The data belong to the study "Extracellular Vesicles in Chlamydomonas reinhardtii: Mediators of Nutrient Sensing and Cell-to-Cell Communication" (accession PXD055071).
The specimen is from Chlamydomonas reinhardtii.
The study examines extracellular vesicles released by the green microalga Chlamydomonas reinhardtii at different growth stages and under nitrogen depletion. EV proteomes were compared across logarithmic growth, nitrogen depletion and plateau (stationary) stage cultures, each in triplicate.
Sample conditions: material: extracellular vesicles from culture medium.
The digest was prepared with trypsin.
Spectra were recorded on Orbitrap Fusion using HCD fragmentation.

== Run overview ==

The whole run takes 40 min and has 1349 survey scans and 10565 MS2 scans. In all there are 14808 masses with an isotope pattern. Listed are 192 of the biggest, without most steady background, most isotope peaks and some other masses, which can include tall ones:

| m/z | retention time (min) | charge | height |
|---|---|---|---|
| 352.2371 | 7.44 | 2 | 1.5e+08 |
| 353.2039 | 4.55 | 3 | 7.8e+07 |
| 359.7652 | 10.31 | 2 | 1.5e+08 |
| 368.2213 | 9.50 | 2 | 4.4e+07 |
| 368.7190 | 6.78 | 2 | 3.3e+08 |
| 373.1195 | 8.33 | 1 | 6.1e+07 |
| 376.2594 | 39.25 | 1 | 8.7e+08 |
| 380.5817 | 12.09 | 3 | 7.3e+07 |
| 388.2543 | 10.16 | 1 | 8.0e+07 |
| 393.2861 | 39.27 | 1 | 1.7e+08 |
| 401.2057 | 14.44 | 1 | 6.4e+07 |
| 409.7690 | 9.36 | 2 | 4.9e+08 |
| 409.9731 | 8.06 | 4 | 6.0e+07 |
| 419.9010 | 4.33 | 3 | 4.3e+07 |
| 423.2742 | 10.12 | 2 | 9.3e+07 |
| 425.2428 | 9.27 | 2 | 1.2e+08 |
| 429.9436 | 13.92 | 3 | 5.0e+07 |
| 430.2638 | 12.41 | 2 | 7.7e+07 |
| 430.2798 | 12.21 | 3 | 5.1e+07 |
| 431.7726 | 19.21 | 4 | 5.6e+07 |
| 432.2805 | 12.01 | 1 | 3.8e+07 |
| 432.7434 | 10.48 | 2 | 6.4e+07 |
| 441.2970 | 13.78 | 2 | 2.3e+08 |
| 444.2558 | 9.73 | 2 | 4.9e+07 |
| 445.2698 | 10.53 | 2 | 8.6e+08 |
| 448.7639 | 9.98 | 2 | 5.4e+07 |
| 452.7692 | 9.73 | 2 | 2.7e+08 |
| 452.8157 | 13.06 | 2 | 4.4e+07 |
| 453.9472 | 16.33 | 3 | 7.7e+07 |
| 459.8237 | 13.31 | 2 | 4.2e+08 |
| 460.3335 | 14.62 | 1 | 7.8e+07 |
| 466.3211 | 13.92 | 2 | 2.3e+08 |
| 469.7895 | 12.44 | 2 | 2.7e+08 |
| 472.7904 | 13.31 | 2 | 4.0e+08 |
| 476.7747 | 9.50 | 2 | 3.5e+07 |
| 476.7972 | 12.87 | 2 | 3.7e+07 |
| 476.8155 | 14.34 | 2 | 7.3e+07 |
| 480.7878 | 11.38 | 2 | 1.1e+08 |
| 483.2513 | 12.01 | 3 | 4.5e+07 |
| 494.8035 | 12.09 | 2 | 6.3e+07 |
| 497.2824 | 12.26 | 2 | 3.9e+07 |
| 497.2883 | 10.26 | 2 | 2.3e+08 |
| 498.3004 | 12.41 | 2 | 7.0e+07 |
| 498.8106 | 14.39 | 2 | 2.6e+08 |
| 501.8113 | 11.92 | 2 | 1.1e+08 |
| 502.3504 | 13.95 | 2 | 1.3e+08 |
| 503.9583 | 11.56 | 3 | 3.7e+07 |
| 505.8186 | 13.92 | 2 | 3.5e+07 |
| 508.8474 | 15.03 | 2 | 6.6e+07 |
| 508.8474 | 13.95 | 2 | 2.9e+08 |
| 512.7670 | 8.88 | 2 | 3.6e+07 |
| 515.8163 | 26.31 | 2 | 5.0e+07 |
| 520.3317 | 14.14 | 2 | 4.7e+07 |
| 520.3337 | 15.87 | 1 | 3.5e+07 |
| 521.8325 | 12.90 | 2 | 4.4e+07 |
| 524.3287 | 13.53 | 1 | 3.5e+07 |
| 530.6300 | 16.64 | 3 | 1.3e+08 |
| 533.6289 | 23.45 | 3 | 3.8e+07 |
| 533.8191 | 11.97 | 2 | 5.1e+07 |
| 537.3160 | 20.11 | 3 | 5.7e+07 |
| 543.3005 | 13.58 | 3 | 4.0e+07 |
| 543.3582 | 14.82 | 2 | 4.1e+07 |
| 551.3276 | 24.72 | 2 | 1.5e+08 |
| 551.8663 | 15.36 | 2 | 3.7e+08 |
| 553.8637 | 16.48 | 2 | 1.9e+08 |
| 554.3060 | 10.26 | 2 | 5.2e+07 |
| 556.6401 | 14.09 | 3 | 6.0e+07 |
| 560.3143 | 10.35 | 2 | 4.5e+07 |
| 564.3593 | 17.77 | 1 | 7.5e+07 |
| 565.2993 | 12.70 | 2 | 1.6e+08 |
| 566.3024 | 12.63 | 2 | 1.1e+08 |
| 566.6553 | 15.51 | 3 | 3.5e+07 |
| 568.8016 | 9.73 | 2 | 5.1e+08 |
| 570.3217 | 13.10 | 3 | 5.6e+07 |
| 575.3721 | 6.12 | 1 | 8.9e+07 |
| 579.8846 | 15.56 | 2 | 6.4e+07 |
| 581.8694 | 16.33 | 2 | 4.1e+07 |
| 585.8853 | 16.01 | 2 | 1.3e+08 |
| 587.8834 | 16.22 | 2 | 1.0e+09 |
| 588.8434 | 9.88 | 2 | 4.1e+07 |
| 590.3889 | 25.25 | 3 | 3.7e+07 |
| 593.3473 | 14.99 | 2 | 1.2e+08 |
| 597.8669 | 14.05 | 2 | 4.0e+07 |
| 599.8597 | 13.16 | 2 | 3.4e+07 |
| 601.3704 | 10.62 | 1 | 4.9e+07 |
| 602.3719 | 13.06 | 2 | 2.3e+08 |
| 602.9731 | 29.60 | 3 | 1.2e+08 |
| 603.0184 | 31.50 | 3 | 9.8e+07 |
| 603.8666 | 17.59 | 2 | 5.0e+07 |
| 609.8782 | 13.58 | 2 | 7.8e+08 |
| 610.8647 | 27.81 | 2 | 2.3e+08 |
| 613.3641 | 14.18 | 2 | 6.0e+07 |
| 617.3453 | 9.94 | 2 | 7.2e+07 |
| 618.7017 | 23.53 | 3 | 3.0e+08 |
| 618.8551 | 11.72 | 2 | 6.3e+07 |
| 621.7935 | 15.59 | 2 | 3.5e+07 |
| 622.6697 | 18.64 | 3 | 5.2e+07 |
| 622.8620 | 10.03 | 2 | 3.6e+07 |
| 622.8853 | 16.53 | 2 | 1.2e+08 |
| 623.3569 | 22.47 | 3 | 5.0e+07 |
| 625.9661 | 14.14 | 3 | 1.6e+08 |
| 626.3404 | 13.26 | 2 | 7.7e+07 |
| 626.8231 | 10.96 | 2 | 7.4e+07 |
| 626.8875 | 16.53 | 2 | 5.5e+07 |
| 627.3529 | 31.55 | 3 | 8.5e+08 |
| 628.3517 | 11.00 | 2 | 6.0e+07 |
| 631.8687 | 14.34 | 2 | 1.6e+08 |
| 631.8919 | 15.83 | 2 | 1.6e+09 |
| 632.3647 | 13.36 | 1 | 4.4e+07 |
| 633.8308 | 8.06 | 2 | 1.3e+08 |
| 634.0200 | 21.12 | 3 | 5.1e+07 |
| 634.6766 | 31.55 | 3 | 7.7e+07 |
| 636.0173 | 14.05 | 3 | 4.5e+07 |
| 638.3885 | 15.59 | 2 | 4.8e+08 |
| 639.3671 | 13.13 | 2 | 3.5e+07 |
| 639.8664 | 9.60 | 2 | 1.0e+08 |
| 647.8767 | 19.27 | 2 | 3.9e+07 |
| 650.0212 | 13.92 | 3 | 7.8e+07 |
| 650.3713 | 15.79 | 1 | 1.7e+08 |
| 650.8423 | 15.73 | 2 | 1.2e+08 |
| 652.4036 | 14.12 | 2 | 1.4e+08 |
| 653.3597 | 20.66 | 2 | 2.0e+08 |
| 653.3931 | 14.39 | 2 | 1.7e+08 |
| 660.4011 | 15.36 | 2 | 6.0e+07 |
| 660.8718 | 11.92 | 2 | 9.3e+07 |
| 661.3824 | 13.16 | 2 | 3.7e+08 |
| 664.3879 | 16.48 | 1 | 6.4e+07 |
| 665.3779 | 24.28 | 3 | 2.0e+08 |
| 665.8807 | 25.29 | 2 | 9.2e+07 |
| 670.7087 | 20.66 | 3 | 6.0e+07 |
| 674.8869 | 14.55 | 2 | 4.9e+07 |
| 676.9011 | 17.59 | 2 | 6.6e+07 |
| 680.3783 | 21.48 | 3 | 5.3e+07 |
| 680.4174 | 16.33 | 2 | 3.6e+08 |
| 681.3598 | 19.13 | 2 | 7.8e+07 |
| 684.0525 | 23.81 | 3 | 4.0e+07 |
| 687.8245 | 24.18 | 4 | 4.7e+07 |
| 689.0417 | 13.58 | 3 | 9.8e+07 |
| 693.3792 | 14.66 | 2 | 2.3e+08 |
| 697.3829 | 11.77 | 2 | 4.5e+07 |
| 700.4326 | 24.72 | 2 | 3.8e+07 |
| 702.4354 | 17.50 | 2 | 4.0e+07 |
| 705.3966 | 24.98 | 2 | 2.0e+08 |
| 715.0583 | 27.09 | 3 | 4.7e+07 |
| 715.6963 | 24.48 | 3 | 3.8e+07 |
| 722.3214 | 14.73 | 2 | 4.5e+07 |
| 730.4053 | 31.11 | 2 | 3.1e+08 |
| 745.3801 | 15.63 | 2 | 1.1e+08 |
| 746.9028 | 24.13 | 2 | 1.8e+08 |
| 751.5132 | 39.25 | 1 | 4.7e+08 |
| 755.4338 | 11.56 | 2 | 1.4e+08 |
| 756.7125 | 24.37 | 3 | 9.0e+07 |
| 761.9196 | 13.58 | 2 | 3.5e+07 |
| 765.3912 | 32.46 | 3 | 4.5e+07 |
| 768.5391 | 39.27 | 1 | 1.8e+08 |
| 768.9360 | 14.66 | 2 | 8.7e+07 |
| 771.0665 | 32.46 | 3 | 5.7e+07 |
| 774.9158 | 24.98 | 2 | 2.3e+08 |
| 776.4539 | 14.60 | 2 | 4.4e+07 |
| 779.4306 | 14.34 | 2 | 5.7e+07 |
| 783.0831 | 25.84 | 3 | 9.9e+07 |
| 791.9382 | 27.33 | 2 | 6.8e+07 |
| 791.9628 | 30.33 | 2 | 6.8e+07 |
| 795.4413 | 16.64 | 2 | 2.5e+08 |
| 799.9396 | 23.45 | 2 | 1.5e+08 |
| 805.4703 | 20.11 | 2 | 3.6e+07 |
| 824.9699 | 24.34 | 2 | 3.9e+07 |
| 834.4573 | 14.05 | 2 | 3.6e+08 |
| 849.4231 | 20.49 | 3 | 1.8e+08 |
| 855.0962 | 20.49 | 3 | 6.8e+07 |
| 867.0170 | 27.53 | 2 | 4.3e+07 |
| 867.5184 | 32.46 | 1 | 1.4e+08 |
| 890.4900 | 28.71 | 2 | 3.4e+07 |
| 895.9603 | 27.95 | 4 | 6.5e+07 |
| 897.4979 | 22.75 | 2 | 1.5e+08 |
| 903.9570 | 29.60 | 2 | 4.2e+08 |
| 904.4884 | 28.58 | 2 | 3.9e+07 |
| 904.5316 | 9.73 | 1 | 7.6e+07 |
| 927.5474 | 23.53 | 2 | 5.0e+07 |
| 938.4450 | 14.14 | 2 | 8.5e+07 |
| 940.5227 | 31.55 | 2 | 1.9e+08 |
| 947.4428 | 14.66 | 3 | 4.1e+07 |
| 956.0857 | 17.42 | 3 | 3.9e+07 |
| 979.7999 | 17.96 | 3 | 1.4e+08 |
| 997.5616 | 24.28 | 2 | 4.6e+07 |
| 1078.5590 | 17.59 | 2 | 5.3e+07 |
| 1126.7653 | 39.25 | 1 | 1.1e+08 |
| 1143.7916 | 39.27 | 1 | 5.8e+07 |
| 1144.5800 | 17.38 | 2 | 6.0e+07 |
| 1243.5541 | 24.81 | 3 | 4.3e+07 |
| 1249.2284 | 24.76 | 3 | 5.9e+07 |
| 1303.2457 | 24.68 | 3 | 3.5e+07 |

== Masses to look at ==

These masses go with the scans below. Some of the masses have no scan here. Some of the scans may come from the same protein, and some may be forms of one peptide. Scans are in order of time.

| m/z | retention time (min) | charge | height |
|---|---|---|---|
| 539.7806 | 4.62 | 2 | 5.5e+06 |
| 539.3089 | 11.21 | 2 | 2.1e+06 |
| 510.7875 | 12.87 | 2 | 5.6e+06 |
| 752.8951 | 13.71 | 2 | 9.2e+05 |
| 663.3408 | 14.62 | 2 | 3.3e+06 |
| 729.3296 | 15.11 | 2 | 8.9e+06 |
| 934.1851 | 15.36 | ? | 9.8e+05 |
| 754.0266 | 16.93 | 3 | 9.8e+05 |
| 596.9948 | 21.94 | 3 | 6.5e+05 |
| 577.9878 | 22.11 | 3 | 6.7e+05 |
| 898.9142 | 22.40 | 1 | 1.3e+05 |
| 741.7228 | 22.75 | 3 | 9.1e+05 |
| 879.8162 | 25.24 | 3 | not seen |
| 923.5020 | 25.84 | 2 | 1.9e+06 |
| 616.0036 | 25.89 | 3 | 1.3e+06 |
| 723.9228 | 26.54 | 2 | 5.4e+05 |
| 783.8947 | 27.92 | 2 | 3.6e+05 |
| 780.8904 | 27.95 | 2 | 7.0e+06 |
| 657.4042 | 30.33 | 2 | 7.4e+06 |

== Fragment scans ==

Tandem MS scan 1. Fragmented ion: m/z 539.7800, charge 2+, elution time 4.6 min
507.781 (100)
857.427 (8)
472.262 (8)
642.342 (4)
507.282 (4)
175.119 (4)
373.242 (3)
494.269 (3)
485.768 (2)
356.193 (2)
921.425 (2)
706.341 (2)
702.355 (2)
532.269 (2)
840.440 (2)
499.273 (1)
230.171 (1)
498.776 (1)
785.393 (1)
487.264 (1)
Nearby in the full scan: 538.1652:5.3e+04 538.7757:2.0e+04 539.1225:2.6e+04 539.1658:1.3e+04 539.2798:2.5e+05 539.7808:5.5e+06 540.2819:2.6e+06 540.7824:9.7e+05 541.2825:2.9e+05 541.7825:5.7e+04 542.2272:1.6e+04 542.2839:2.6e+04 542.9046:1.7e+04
Potential peptides:
1. [TMT6plex]-M[Oxidation]NTNPTR 0.90
Protein: 60S ribosomal protein L13a (CHLRE_12g532550v5, A0A2K3D4X3)
Peak annotations: precursor-64^2 = 507.781, b4-64 = 642.342, y1 = 175.119, y3-17 = 356.193, b4 = 706.341, y6 = 702.355, b6-64 = 840.440, tag ion = 230.171, b5-18 = 785.393, y4 = 487.264

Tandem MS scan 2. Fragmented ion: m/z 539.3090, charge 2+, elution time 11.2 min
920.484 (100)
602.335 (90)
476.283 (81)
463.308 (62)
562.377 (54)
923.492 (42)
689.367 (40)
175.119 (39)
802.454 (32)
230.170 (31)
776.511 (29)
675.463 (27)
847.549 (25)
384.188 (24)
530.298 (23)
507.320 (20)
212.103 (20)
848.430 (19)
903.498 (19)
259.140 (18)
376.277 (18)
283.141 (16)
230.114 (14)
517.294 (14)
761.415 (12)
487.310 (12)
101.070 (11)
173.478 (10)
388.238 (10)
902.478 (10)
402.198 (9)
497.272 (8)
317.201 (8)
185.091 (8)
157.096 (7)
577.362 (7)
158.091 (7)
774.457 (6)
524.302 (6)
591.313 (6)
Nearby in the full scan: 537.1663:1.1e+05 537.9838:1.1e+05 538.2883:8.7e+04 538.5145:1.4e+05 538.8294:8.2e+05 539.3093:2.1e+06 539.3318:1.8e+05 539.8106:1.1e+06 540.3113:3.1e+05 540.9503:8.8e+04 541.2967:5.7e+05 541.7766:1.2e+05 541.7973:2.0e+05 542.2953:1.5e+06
Potential peptides:
1. [TMT6plex]-SAVDSLTR 0.99
Protein: 2,4-dienoyl-CoA reductase [(3E)-enoyl-CoA-producing] (CHLRE_17g731850v5, A0A2K3CR15)
Peak annotations: b4 = 602.335, y4 = 476.283, b5 = 689.367, y1 = 175.119, b6 = 802.454, tag ion = 230.170, precursor-18^2 = 530.298, b7 = 903.498, y2-17 = 259.140, y7 = 761.415, b3 = 487.310, b2 = 388.238, b1 = 317.201, y1-17 = 158.091, a6 = 774.457, y5 = 591.313

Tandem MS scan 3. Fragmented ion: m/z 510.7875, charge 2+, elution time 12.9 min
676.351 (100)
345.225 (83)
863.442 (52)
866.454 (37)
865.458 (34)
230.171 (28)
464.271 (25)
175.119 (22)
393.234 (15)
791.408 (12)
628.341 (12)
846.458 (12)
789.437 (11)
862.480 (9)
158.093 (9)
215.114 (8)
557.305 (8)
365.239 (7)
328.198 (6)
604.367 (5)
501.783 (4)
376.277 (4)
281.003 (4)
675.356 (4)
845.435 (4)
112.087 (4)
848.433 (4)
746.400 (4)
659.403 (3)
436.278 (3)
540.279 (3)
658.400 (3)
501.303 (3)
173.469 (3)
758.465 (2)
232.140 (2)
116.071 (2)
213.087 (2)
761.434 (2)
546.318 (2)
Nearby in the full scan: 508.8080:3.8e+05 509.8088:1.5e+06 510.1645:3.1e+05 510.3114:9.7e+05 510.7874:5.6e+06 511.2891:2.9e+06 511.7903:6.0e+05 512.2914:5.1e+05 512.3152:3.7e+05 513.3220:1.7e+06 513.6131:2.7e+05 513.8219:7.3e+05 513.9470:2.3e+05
Potential peptides:
1. [TMT6plex]-YAPDLGR 0.98
Protein: Uncharacterized protein (CHLRE_02g077850v5, A0A2K3E0A7)
Peak annotations: b4 = 676.351, y3 = 345.225, tag ion = 230.171, b2 = 464.271, y1 = 175.119, b1 = 393.234, y6 = 628.341, b6 = 846.458, b5 = 789.437, y1-17 = 158.093, y2-17 = 215.114, y5 = 557.305, a1 = 365.239, y3-17 = 328.198, precursor-18^2 = 501.783, immonium R-17 = 112.087, a2 = 436.278, y5-17 = 540.279, y2 = 232.140, internal-PD = 213.087

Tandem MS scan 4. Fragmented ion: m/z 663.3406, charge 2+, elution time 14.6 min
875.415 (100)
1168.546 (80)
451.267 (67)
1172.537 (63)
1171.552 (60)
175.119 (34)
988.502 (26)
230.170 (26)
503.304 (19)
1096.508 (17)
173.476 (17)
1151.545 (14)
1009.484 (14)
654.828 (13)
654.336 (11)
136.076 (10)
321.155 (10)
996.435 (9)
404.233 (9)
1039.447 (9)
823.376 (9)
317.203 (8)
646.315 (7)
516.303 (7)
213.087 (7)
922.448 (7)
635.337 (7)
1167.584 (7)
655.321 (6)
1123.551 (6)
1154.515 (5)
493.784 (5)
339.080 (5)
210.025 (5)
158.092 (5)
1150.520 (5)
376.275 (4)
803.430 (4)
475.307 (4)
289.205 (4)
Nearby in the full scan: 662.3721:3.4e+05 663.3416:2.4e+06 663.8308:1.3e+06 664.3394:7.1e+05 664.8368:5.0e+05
Potential peptides:
1. [TMT6plex]-SSVC[Carbamidomethyl]PDLYR 0.95
Protein: Pherophorin domain-containing protein (CHLRE_03g192201v5, A0A2K3DYD2)
Peak annotations: b6 = 875.415, y3 = 451.267, y1 = 175.119, b7 = 988.502, tag ion = 230.170, b3 = 503.304, y8 = 1009.484, precursor-17^2 = 654.828, precursor-18^2 = 654.336, immonium Y = 136.076, y2-17 = 321.155, b2 = 404.233, y6 = 823.376, b1 = 317.203, y5-17 = 646.315, internal-PD = 213.087, y7 = 922.448, y1-17 = 158.092, a3 = 475.307, a1 = 289.205

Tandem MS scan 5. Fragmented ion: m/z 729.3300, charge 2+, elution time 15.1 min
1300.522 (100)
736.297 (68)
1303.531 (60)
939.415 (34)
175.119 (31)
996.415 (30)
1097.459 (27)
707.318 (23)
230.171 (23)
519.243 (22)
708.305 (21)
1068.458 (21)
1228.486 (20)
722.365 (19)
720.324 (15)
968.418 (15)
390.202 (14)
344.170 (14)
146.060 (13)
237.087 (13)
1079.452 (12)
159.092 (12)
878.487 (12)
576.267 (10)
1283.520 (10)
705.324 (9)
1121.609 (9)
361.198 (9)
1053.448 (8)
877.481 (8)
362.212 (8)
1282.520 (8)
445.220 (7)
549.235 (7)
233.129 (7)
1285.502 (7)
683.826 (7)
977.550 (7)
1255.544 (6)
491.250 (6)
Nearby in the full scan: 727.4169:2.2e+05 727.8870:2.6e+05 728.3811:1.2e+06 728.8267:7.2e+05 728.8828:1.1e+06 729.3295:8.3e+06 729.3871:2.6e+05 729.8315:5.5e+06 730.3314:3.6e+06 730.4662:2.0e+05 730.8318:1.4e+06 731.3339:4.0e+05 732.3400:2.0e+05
Potential peptides:
1. [TMT6plex]-C[Carbamidomethyl]EGC[Carbamidomethyl]PYTWR 0.99
Protein: Uncharacterized protein (CHLRE_02g077850v5, A0A2K3E0A7)
Peak annotations: b4 = 736.297, y7 = 939.415, y1 = 175.119, b6 = 996.415, b7 = 1097.459, tag ion = 230.171, b2 = 519.243, a4 = 708.305, y8 = 1068.458, y5 = 722.365, precursor-18^2 = 720.324, a6 = 968.418, b1 = 390.202, y2-17 = 344.170, b7-18 = 1079.452, immonium W = 159.092, b3 = 576.267, y2 = 361.198, y3-17 = 445.220, a2 = 491.250

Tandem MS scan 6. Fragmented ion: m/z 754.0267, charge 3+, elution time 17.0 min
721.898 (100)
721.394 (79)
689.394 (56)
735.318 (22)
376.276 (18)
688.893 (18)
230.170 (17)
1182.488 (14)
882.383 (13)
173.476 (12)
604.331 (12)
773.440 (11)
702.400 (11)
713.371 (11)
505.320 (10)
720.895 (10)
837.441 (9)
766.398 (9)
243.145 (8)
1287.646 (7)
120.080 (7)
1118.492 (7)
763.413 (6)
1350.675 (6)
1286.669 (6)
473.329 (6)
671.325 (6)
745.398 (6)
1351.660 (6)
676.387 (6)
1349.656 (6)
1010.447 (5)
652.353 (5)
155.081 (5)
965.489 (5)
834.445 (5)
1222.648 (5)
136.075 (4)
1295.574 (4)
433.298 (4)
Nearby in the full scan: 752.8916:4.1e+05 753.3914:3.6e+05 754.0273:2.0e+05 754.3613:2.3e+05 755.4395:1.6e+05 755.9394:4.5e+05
Potential peptides:
1. [TMT6plex]-DM[Oxidation]QDFQGDLQANM[Oxidation]EK[TMT6plex] 0.99
Protein: EF-hand domain-containing protein (CHLRE_17g718900v5, A0A2K3CQ62)
Peak annotations: b4 = 735.318, y1 = 376.276, tag ion = 230.170, b8 = 1182.488, b5 = 882.383, y5-64 = 773.440, y4-64 = 702.400, y2 = 505.320, y5 = 837.441, y4 = 766.398, immonium F = 120.080, b8-64 = 1118.492, b4-64 = 671.325, b6 = 1010.447, y3 = 652.353, y6 = 965.489, b9 = 1295.574

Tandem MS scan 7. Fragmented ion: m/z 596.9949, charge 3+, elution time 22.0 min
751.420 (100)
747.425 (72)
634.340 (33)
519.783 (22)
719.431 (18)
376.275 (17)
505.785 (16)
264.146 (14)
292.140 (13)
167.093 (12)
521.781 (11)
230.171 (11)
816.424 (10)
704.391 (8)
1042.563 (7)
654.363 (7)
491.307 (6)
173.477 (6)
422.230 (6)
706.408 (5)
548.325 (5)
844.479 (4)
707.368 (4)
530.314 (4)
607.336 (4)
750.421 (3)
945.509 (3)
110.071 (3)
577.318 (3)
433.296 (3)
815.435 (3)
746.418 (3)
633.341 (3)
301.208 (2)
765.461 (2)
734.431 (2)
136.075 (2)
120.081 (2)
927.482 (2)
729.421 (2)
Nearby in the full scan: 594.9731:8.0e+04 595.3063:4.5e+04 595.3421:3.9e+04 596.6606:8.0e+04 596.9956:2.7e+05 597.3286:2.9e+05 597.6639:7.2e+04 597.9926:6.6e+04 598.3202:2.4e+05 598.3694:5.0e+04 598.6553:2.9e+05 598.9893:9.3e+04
Potential peptides:
1. [TMT6plex]-AFEGIPH[Carbamidomethyl]PYDK[TMT6plex] 0.90
Protein: 60S ribosomal protein L13a (CHLRE_12g532550v5, A0A2K3D4X3)
Peak annotations: y4 = 751.420, b5 = 747.425, b4 = 634.340, b7^2 = 519.783, a5 = 719.431, y1 = 376.275, internal-PH[Carbamidomethyl]-28 = 264.146, internal-PH[Carbamidomethyl] = 292.140, y6^2 = 521.781, tag ion = 230.171, y6 = 1042.563, y3 = 654.363, y2 = 491.307, b6 = 844.479, y5 = 945.509, immonium H = 110.071, b3 = 577.318, b1 = 301.208, immonium Y = 136.075, immonium F = 120.081, y5-18 = 927.482, b5-18 = 729.421

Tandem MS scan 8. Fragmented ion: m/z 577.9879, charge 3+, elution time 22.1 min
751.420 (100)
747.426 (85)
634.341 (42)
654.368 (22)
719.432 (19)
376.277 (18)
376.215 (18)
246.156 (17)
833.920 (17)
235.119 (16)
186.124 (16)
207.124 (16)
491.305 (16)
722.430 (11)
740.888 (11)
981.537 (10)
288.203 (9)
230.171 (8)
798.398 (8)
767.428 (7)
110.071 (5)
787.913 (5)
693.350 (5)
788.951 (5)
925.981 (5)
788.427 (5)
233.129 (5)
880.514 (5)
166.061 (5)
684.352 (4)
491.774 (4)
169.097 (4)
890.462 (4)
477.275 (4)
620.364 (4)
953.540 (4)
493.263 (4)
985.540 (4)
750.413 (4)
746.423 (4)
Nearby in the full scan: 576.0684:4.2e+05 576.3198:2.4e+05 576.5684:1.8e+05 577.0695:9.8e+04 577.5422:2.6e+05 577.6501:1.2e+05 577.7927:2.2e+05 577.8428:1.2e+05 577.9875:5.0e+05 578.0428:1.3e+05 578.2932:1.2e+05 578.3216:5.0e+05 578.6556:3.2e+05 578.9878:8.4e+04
Relative to scan 7, the neutral mass is about 57.02 Da lighter. Recurring here: that scan's b4, b5, y1, y2, y3 and y4. Moved by the same mass: scan 7's y6 to 985.540.
Potential peptides:
1. [TMT6plex]-AFEGIPHPYDK[TMT6plex] 0.99
Protein: 60S ribosomal protein L13a (CHLRE_12g532550v5, A0A2K3D4X3)
Peak annotations: y4 = 751.420, b5 = 747.426, b4 = 634.341, y3 = 654.368, a5 = 719.432, y1 = 376.277, y4^2 = 376.215, y2^2 = 246.156, internal-PH = 235.119, internal-PH-28 = 207.124, y2 = 491.305, b7 = 981.537, tag ion = 230.171, immonium H = 110.071, a7 = 953.540, y6 = 985.540

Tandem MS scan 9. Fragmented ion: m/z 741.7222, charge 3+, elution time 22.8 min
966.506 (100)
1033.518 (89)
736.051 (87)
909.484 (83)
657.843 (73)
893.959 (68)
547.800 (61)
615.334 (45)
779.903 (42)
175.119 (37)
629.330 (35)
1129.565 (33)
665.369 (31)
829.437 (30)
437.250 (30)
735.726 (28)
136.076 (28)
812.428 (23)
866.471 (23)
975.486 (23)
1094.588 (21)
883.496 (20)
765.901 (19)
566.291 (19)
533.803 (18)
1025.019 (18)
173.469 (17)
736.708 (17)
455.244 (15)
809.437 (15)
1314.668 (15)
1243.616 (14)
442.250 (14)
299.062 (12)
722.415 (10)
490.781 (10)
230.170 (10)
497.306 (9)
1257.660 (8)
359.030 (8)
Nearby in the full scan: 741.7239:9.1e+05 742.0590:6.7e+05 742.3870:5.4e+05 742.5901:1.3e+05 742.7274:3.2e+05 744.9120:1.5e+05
Potential peptides:
1. [TMT6plex]-QRPAGSGPNYGPFVEYVR 0.99
Protein: Uncharacterized protein (CHLRE_02g077850v5, A0A2K3E0A7)
Peak annotations: y8 = 966.506, precursor-17^3 = 736.051, y7 = 909.484, b11^2 = 657.843, b15^2 = 893.959, b9^2 = 547.800, b13^2 = 779.903, y1 = 175.119, b10^2 = 629.330, y9 = 1129.565, y5 = 665.369, b14^2 = 829.437, y3 = 437.250, precursor-18^3 = 735.726, immonium Y = 136.076, y6 = 812.428, b7-17 = 866.471, b16^2 = 975.486, b9 = 1094.588, b7 = 883.496, y4 = 566.291, b17^2 = 1025.019, y7^2 = 455.244, b6-17 = 809.437, b11 = 1314.668, y10 = 1243.616, b7^2 = 442.250, b5-17 = 722.415, b8^2 = 490.781, tag ion = 230.170, b2-17 = 497.306, b10 = 1257.660

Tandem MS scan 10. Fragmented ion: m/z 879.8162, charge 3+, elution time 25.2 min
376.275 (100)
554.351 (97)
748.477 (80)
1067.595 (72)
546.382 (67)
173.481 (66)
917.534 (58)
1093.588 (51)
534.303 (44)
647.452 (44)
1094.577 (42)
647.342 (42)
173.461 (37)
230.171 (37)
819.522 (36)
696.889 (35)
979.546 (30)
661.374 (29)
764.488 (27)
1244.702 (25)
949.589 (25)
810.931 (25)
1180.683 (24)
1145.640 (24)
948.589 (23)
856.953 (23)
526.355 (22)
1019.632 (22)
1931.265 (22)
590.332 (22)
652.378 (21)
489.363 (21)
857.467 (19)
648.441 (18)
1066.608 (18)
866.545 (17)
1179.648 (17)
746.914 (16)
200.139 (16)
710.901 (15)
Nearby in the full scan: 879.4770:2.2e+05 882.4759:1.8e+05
Potential peptides:
1. [TMT6plex]-RDPAAPEAAANVVEVPLQLPHGR as its M+1 isotope 0.70
2. something else 0.30
Protein: VWFA domain-containing protein (CHLRE_13g589450v5, A0A2K3D0Z6), if the peptide is right
Peak annotations: y8 = 917.534, b11^2 = 647.342, tag ion = 230.171, b12^2 = 696.889, y11 = 1244.702, b14^2 = 810.931, y10 = 1145.640, b10 = 1179.648

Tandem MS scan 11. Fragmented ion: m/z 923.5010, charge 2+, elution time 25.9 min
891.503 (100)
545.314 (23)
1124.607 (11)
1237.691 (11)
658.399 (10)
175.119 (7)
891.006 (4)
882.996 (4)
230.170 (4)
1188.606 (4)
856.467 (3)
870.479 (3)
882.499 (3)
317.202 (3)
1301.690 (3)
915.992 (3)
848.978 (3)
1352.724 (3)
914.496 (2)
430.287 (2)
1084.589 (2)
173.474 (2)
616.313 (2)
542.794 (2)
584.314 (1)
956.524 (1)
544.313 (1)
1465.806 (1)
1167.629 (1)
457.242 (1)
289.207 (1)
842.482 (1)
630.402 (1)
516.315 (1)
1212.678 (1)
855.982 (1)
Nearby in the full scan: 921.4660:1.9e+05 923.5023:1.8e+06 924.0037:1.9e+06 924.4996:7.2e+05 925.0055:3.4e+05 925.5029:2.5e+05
Potential peptides:
1. [TMT6plex]-SLDLPSNQM[Oxidation]VLLDR 0.99
Protein: EF-hand domain-containing protein (CHLRE_17g718900v5, A0A2K3CQ62)
Peak annotations: precursor-64^2 = 891.503, b3 = 545.314, y10-64 = 1124.607, y11-64 = 1237.691, b4 = 658.399, y1 = 175.119, tag ion = 230.170, y10 = 1188.606, b1 = 317.202, y11 = 1301.690, y12-64 = 1352.724, precursor-18^2 = 914.496, b2 = 430.287, b8 = 1084.589, b7 = 956.524, y13-64 = 1465.806, b9-64 = 1167.629, a1 = 289.207, b6 = 842.482, a4 = 630.402, y4 = 516.315

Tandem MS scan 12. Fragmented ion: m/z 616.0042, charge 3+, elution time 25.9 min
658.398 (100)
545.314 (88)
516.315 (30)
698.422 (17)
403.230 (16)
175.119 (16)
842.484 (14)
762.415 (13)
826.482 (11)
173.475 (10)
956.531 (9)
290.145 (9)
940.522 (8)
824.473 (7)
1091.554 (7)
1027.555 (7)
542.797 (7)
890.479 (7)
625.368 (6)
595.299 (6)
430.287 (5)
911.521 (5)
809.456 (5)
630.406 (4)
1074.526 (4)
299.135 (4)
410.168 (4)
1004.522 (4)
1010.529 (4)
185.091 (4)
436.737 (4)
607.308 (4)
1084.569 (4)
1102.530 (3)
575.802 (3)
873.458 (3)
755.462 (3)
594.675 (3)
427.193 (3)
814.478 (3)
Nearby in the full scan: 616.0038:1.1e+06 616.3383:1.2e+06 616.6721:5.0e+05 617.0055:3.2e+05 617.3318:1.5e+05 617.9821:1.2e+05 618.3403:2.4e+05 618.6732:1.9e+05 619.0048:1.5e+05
Same neutral mass as scan 11, in a different charge state and at about the same time. The peaks in common include that scan's b2, b3, b4, b6, b7, y1 and y4.
Potential peptides:
1. [TMT6plex]-SLDLPSNQM[Oxidation]VLLDR 0.99
Protein: EF-hand domain-containing protein (CHLRE_17g718900v5, A0A2K3CQ62)
Peak annotations: b4 = 658.398, b3 = 545.314, y4 = 516.315, y6-64 = 698.422, y3 = 403.230, y1 = 175.119, b6 = 842.484, y6 = 762.415, y7-64 = 826.482, b7 = 956.531, y2 = 290.145, y8-64 = 940.522, b6-18 = 824.473, y9 = 1091.554, y9-64 = 1027.555, y7 = 890.479, b2 = 430.287, a4 = 630.406, y9-17 = 1074.526, internal-PSN = 299.135, y8 = 1004.522, internal-PS = 185.091, y7-18^2 = 436.737, y7-17 = 873.458, precursor-64^3 = 594.675, internal-PSNQ = 427.193

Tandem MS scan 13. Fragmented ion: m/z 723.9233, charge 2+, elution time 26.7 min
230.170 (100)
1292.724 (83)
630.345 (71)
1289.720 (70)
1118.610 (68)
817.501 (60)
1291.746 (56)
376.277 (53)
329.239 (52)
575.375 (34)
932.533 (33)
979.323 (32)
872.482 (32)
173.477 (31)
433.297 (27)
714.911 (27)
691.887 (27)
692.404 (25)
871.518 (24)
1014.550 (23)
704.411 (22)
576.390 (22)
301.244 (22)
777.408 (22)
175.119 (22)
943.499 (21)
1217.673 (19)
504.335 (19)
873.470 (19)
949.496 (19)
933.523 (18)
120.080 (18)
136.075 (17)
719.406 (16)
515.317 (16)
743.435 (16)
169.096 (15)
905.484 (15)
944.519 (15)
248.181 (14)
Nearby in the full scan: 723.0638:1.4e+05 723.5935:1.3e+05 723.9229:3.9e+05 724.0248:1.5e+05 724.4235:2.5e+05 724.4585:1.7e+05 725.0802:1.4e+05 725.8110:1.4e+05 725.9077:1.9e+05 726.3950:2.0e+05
Potential peptides:
1. [TMT6plex]-VWDLEAAGK[TMT6plex] 0.99
Protein: Uncharacterized protein (CHLRE_17g718650v5, A0A2K3CQ53)
Peak annotations: tag ion = 230.170, b3 = 630.345, y8 = 1118.610, y6 = 817.501, y1 = 376.277, b1 = 329.239, y4 = 575.375, y7 = 932.533, b5 = 872.482, y2 = 433.297, precursor-18^2 = 714.911, b7 = 1014.550, y5 = 704.411, a1 = 301.244, b6 = 943.499, y3 = 504.335, b2 = 515.317, b4 = 743.435

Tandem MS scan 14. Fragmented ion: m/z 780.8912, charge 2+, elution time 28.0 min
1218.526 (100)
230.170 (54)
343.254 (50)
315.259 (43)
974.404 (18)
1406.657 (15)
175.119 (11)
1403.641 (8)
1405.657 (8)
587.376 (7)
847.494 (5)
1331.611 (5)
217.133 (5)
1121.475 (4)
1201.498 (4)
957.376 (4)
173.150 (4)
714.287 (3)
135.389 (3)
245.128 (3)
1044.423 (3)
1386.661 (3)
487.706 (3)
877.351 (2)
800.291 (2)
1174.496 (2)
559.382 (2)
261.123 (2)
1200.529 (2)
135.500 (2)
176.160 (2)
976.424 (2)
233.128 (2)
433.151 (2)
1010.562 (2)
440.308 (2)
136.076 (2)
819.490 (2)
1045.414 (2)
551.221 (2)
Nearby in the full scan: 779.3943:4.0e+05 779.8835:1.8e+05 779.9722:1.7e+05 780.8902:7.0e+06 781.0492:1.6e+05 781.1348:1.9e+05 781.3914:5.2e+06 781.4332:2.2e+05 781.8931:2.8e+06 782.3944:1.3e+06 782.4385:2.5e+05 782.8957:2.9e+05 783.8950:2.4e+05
Potential peptides:
1. [TMT6plex]-IPFPYYTC[Carbamidomethyl]DR 0.99
Protein: Pherophorin domain-containing protein (CHLRE_01g047265v5, A0A2K3E7T6)
Peak annotations: y9 = 1218.526, tag ion = 230.170, b1 = 343.254, a1 = 315.259, y7 = 974.404, y1 = 175.119, b3 = 587.376, b5 = 847.494, internal-PF-28 = 217.133, y8 = 1121.475, y9-17 = 1201.498, y7-17 = 957.376, y5 = 714.287, internal-PF = 245.128, b9 = 1386.661, y7^2 = 487.706, y6 = 877.351, internal-PYYTC[Carbamidomethyl]D = 800.291, a3 = 559.382, internal-PY = 261.123, internal-PY-28 = 233.128, y3-17 = 433.151, b6 = 1010.562, b2 = 440.308, immonium Y = 136.076, y4 = 551.221

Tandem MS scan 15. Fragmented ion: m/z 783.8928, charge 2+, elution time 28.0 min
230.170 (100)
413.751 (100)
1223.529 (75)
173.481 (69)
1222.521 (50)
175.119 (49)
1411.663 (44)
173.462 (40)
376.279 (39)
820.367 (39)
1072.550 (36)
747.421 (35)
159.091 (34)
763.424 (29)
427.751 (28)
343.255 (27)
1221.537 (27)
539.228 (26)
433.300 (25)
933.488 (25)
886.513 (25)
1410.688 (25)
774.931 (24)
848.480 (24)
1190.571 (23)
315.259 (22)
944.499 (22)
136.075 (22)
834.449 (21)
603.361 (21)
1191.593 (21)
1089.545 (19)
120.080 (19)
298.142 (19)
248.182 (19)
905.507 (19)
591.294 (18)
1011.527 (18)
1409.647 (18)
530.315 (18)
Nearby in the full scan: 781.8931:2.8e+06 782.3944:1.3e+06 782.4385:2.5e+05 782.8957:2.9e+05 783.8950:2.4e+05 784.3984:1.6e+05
Potential peptides:
1. [TMT6plex]-GVVFDTYW[Dioxidation]YR 0.40
2. something else 0.60
Protein: Pherophorin domain-containing protein (CHLRE_01g047265v5, A0A2K3E7T6), if the peptide is right
Peak annotations: tag ion = 230.170, y1 = 175.119, y5 = 820.367, b5 = 747.421, immonium W = 159.091, y3-17 = 539.228, b6 = 848.480, immonium Y = 136.075, immonium F = 120.080, b7 = 1011.527

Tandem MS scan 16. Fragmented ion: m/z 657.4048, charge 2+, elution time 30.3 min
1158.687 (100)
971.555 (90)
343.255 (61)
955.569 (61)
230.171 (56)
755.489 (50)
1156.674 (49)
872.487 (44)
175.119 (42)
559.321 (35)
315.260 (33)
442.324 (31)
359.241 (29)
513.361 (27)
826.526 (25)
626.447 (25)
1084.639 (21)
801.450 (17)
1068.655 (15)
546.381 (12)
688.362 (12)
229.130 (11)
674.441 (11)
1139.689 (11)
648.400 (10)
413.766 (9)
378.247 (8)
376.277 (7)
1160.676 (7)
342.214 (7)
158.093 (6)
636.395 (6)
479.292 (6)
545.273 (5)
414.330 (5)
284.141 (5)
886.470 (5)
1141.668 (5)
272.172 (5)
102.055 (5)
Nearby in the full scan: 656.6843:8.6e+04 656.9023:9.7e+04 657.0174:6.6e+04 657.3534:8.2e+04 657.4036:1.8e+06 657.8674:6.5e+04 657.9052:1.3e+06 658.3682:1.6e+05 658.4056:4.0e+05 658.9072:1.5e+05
Potential peptides:
1. [TMT6plex]-IVALEAELAR 0.99
Protein: EF-hand domain-containing protein (CHLRE_17g718900v5, A0A2K3CQ62)
Peak annotations: y9 = 971.555, b1 = 343.255, b7 = 955.569, tag ion = 230.171, b5 = 755.489, y8 = 872.487, y1 = 175.119, y5 = 559.321, a1 = 315.260, b2 = 442.324, y3 = 359.241, b3 = 513.361, b6 = 826.526, b4 = 626.447, y7 = 801.450, b8 = 1068.655, y6 = 688.362, y2-17 = 229.130, b9 = 1139.689, precursor-18^2 = 648.400, y3-17 = 342.214, y1-17 = 158.093, a2 = 414.330, immonium E = 102.055

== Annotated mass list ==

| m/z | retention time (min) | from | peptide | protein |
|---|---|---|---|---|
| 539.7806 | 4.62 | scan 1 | [TMT6plex]-M[Oxidation]NTNPTR | 60S ribosomal protein L13a (A0A2K3D4X3) |
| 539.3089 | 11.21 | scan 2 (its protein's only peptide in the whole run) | [TMT6plex]-SAVDSLTR | 2,4-dienoyl-CoA reductase [(3E)-enoyl-CoA-producing] (A0A2K3CR15) (rests on one peptide) |
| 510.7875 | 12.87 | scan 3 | [TMT6plex]-YAPDLGR | Uncharacterized protein (A0A2K3E0A7) |
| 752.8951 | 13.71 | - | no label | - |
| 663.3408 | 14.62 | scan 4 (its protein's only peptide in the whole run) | [TMT6plex]-SSVC[Carbamidomethyl]PDLYR | Pherophorin domain-containing protein (A0A2K3DYD2) (rests on one peptide) |
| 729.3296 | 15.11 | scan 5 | [TMT6plex]-C[Carbamidomethyl]EGC[Carbamidomethyl]PYTWR | Uncharacterized protein (A0A2K3E0A7) |
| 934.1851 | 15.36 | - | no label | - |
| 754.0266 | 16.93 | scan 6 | [TMT6plex]-DM[Oxidation]QDFQGDLQANM[Oxidation]EK[TMT6plex] | EF-hand domain-containing protein (A0A2K3CQ62) |
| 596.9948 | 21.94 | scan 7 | [TMT6plex]-AFEGIPH[Carbamidomethyl]PYDK[TMT6plex] | 60S ribosomal protein L13a (A0A2K3D4X3) |
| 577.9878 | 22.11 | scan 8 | [TMT6plex]-AFEGIPHPYDK[TMT6plex] | 60S ribosomal protein L13a (A0A2K3D4X3) |
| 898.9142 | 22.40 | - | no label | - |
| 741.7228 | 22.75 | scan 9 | [TMT6plex]-QRPAGSGPNYGPFVEYVR | Uncharacterized protein (A0A2K3E0A7) |
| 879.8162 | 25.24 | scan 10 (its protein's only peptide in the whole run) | [TMT6plex]-RDPAAPEAAANVVEVPLQLPHGR as its M+1 isotope (uncertain) | VWFA domain-containing protein (A0A2K3D0Z6), if the peptide is right (rests on one peptide) |
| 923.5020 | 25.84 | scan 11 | [TMT6plex]-SLDLPSNQM[Oxidation]VLLDR | EF-hand domain-containing protein (A0A2K3CQ62) |
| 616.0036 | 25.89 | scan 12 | [TMT6plex]-SLDLPSNQM[Oxidation]VLLDR | EF-hand domain-containing protein (A0A2K3CQ62) |
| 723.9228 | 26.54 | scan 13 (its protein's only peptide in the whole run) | [TMT6plex]-VWDLEAAGK[TMT6plex] | Uncharacterized protein (A0A2K3CQ53) (rests on one peptide) |
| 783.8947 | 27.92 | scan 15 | [TMT6plex]-GVVFDTYW[Dioxidation]YR (only a guess) | Pherophorin domain-containing protein (A0A2K3E7T6), if the peptide is right |
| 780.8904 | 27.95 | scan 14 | [TMT6plex]-IPFPYYTC[Carbamidomethyl]DR | Pherophorin domain-containing protein (A0A2K3E7T6) |
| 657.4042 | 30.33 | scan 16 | [TMT6plex]-IVALEAELAR | EF-hand domain-containing protein (A0A2K3CQ62) |

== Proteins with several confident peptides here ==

- Scans 1, 7 and 8: 2 peptides of 60S ribosomal protein L13a (CHLRE_12g532550v5, A0A2K3D4X3). These scans cover residues 48-54 and 90-100 of its 173 residues.
- Scans 3, 5 and 9: 3 peptides of Uncharacterized protein (CHLRE_02g077850v5, A0A2K3E0A7). These scans cover residues 625-633, 681-687 and 744-761 of its 783 residues.
- Scans 6, 11, 12 and 16: 3 peptides of EF-hand domain-containing protein (CHLRE_17g718900v5, A0A2K3CQ62). These scans cover residues 396-409, 472-481 and 814-828 of its 1155 residues.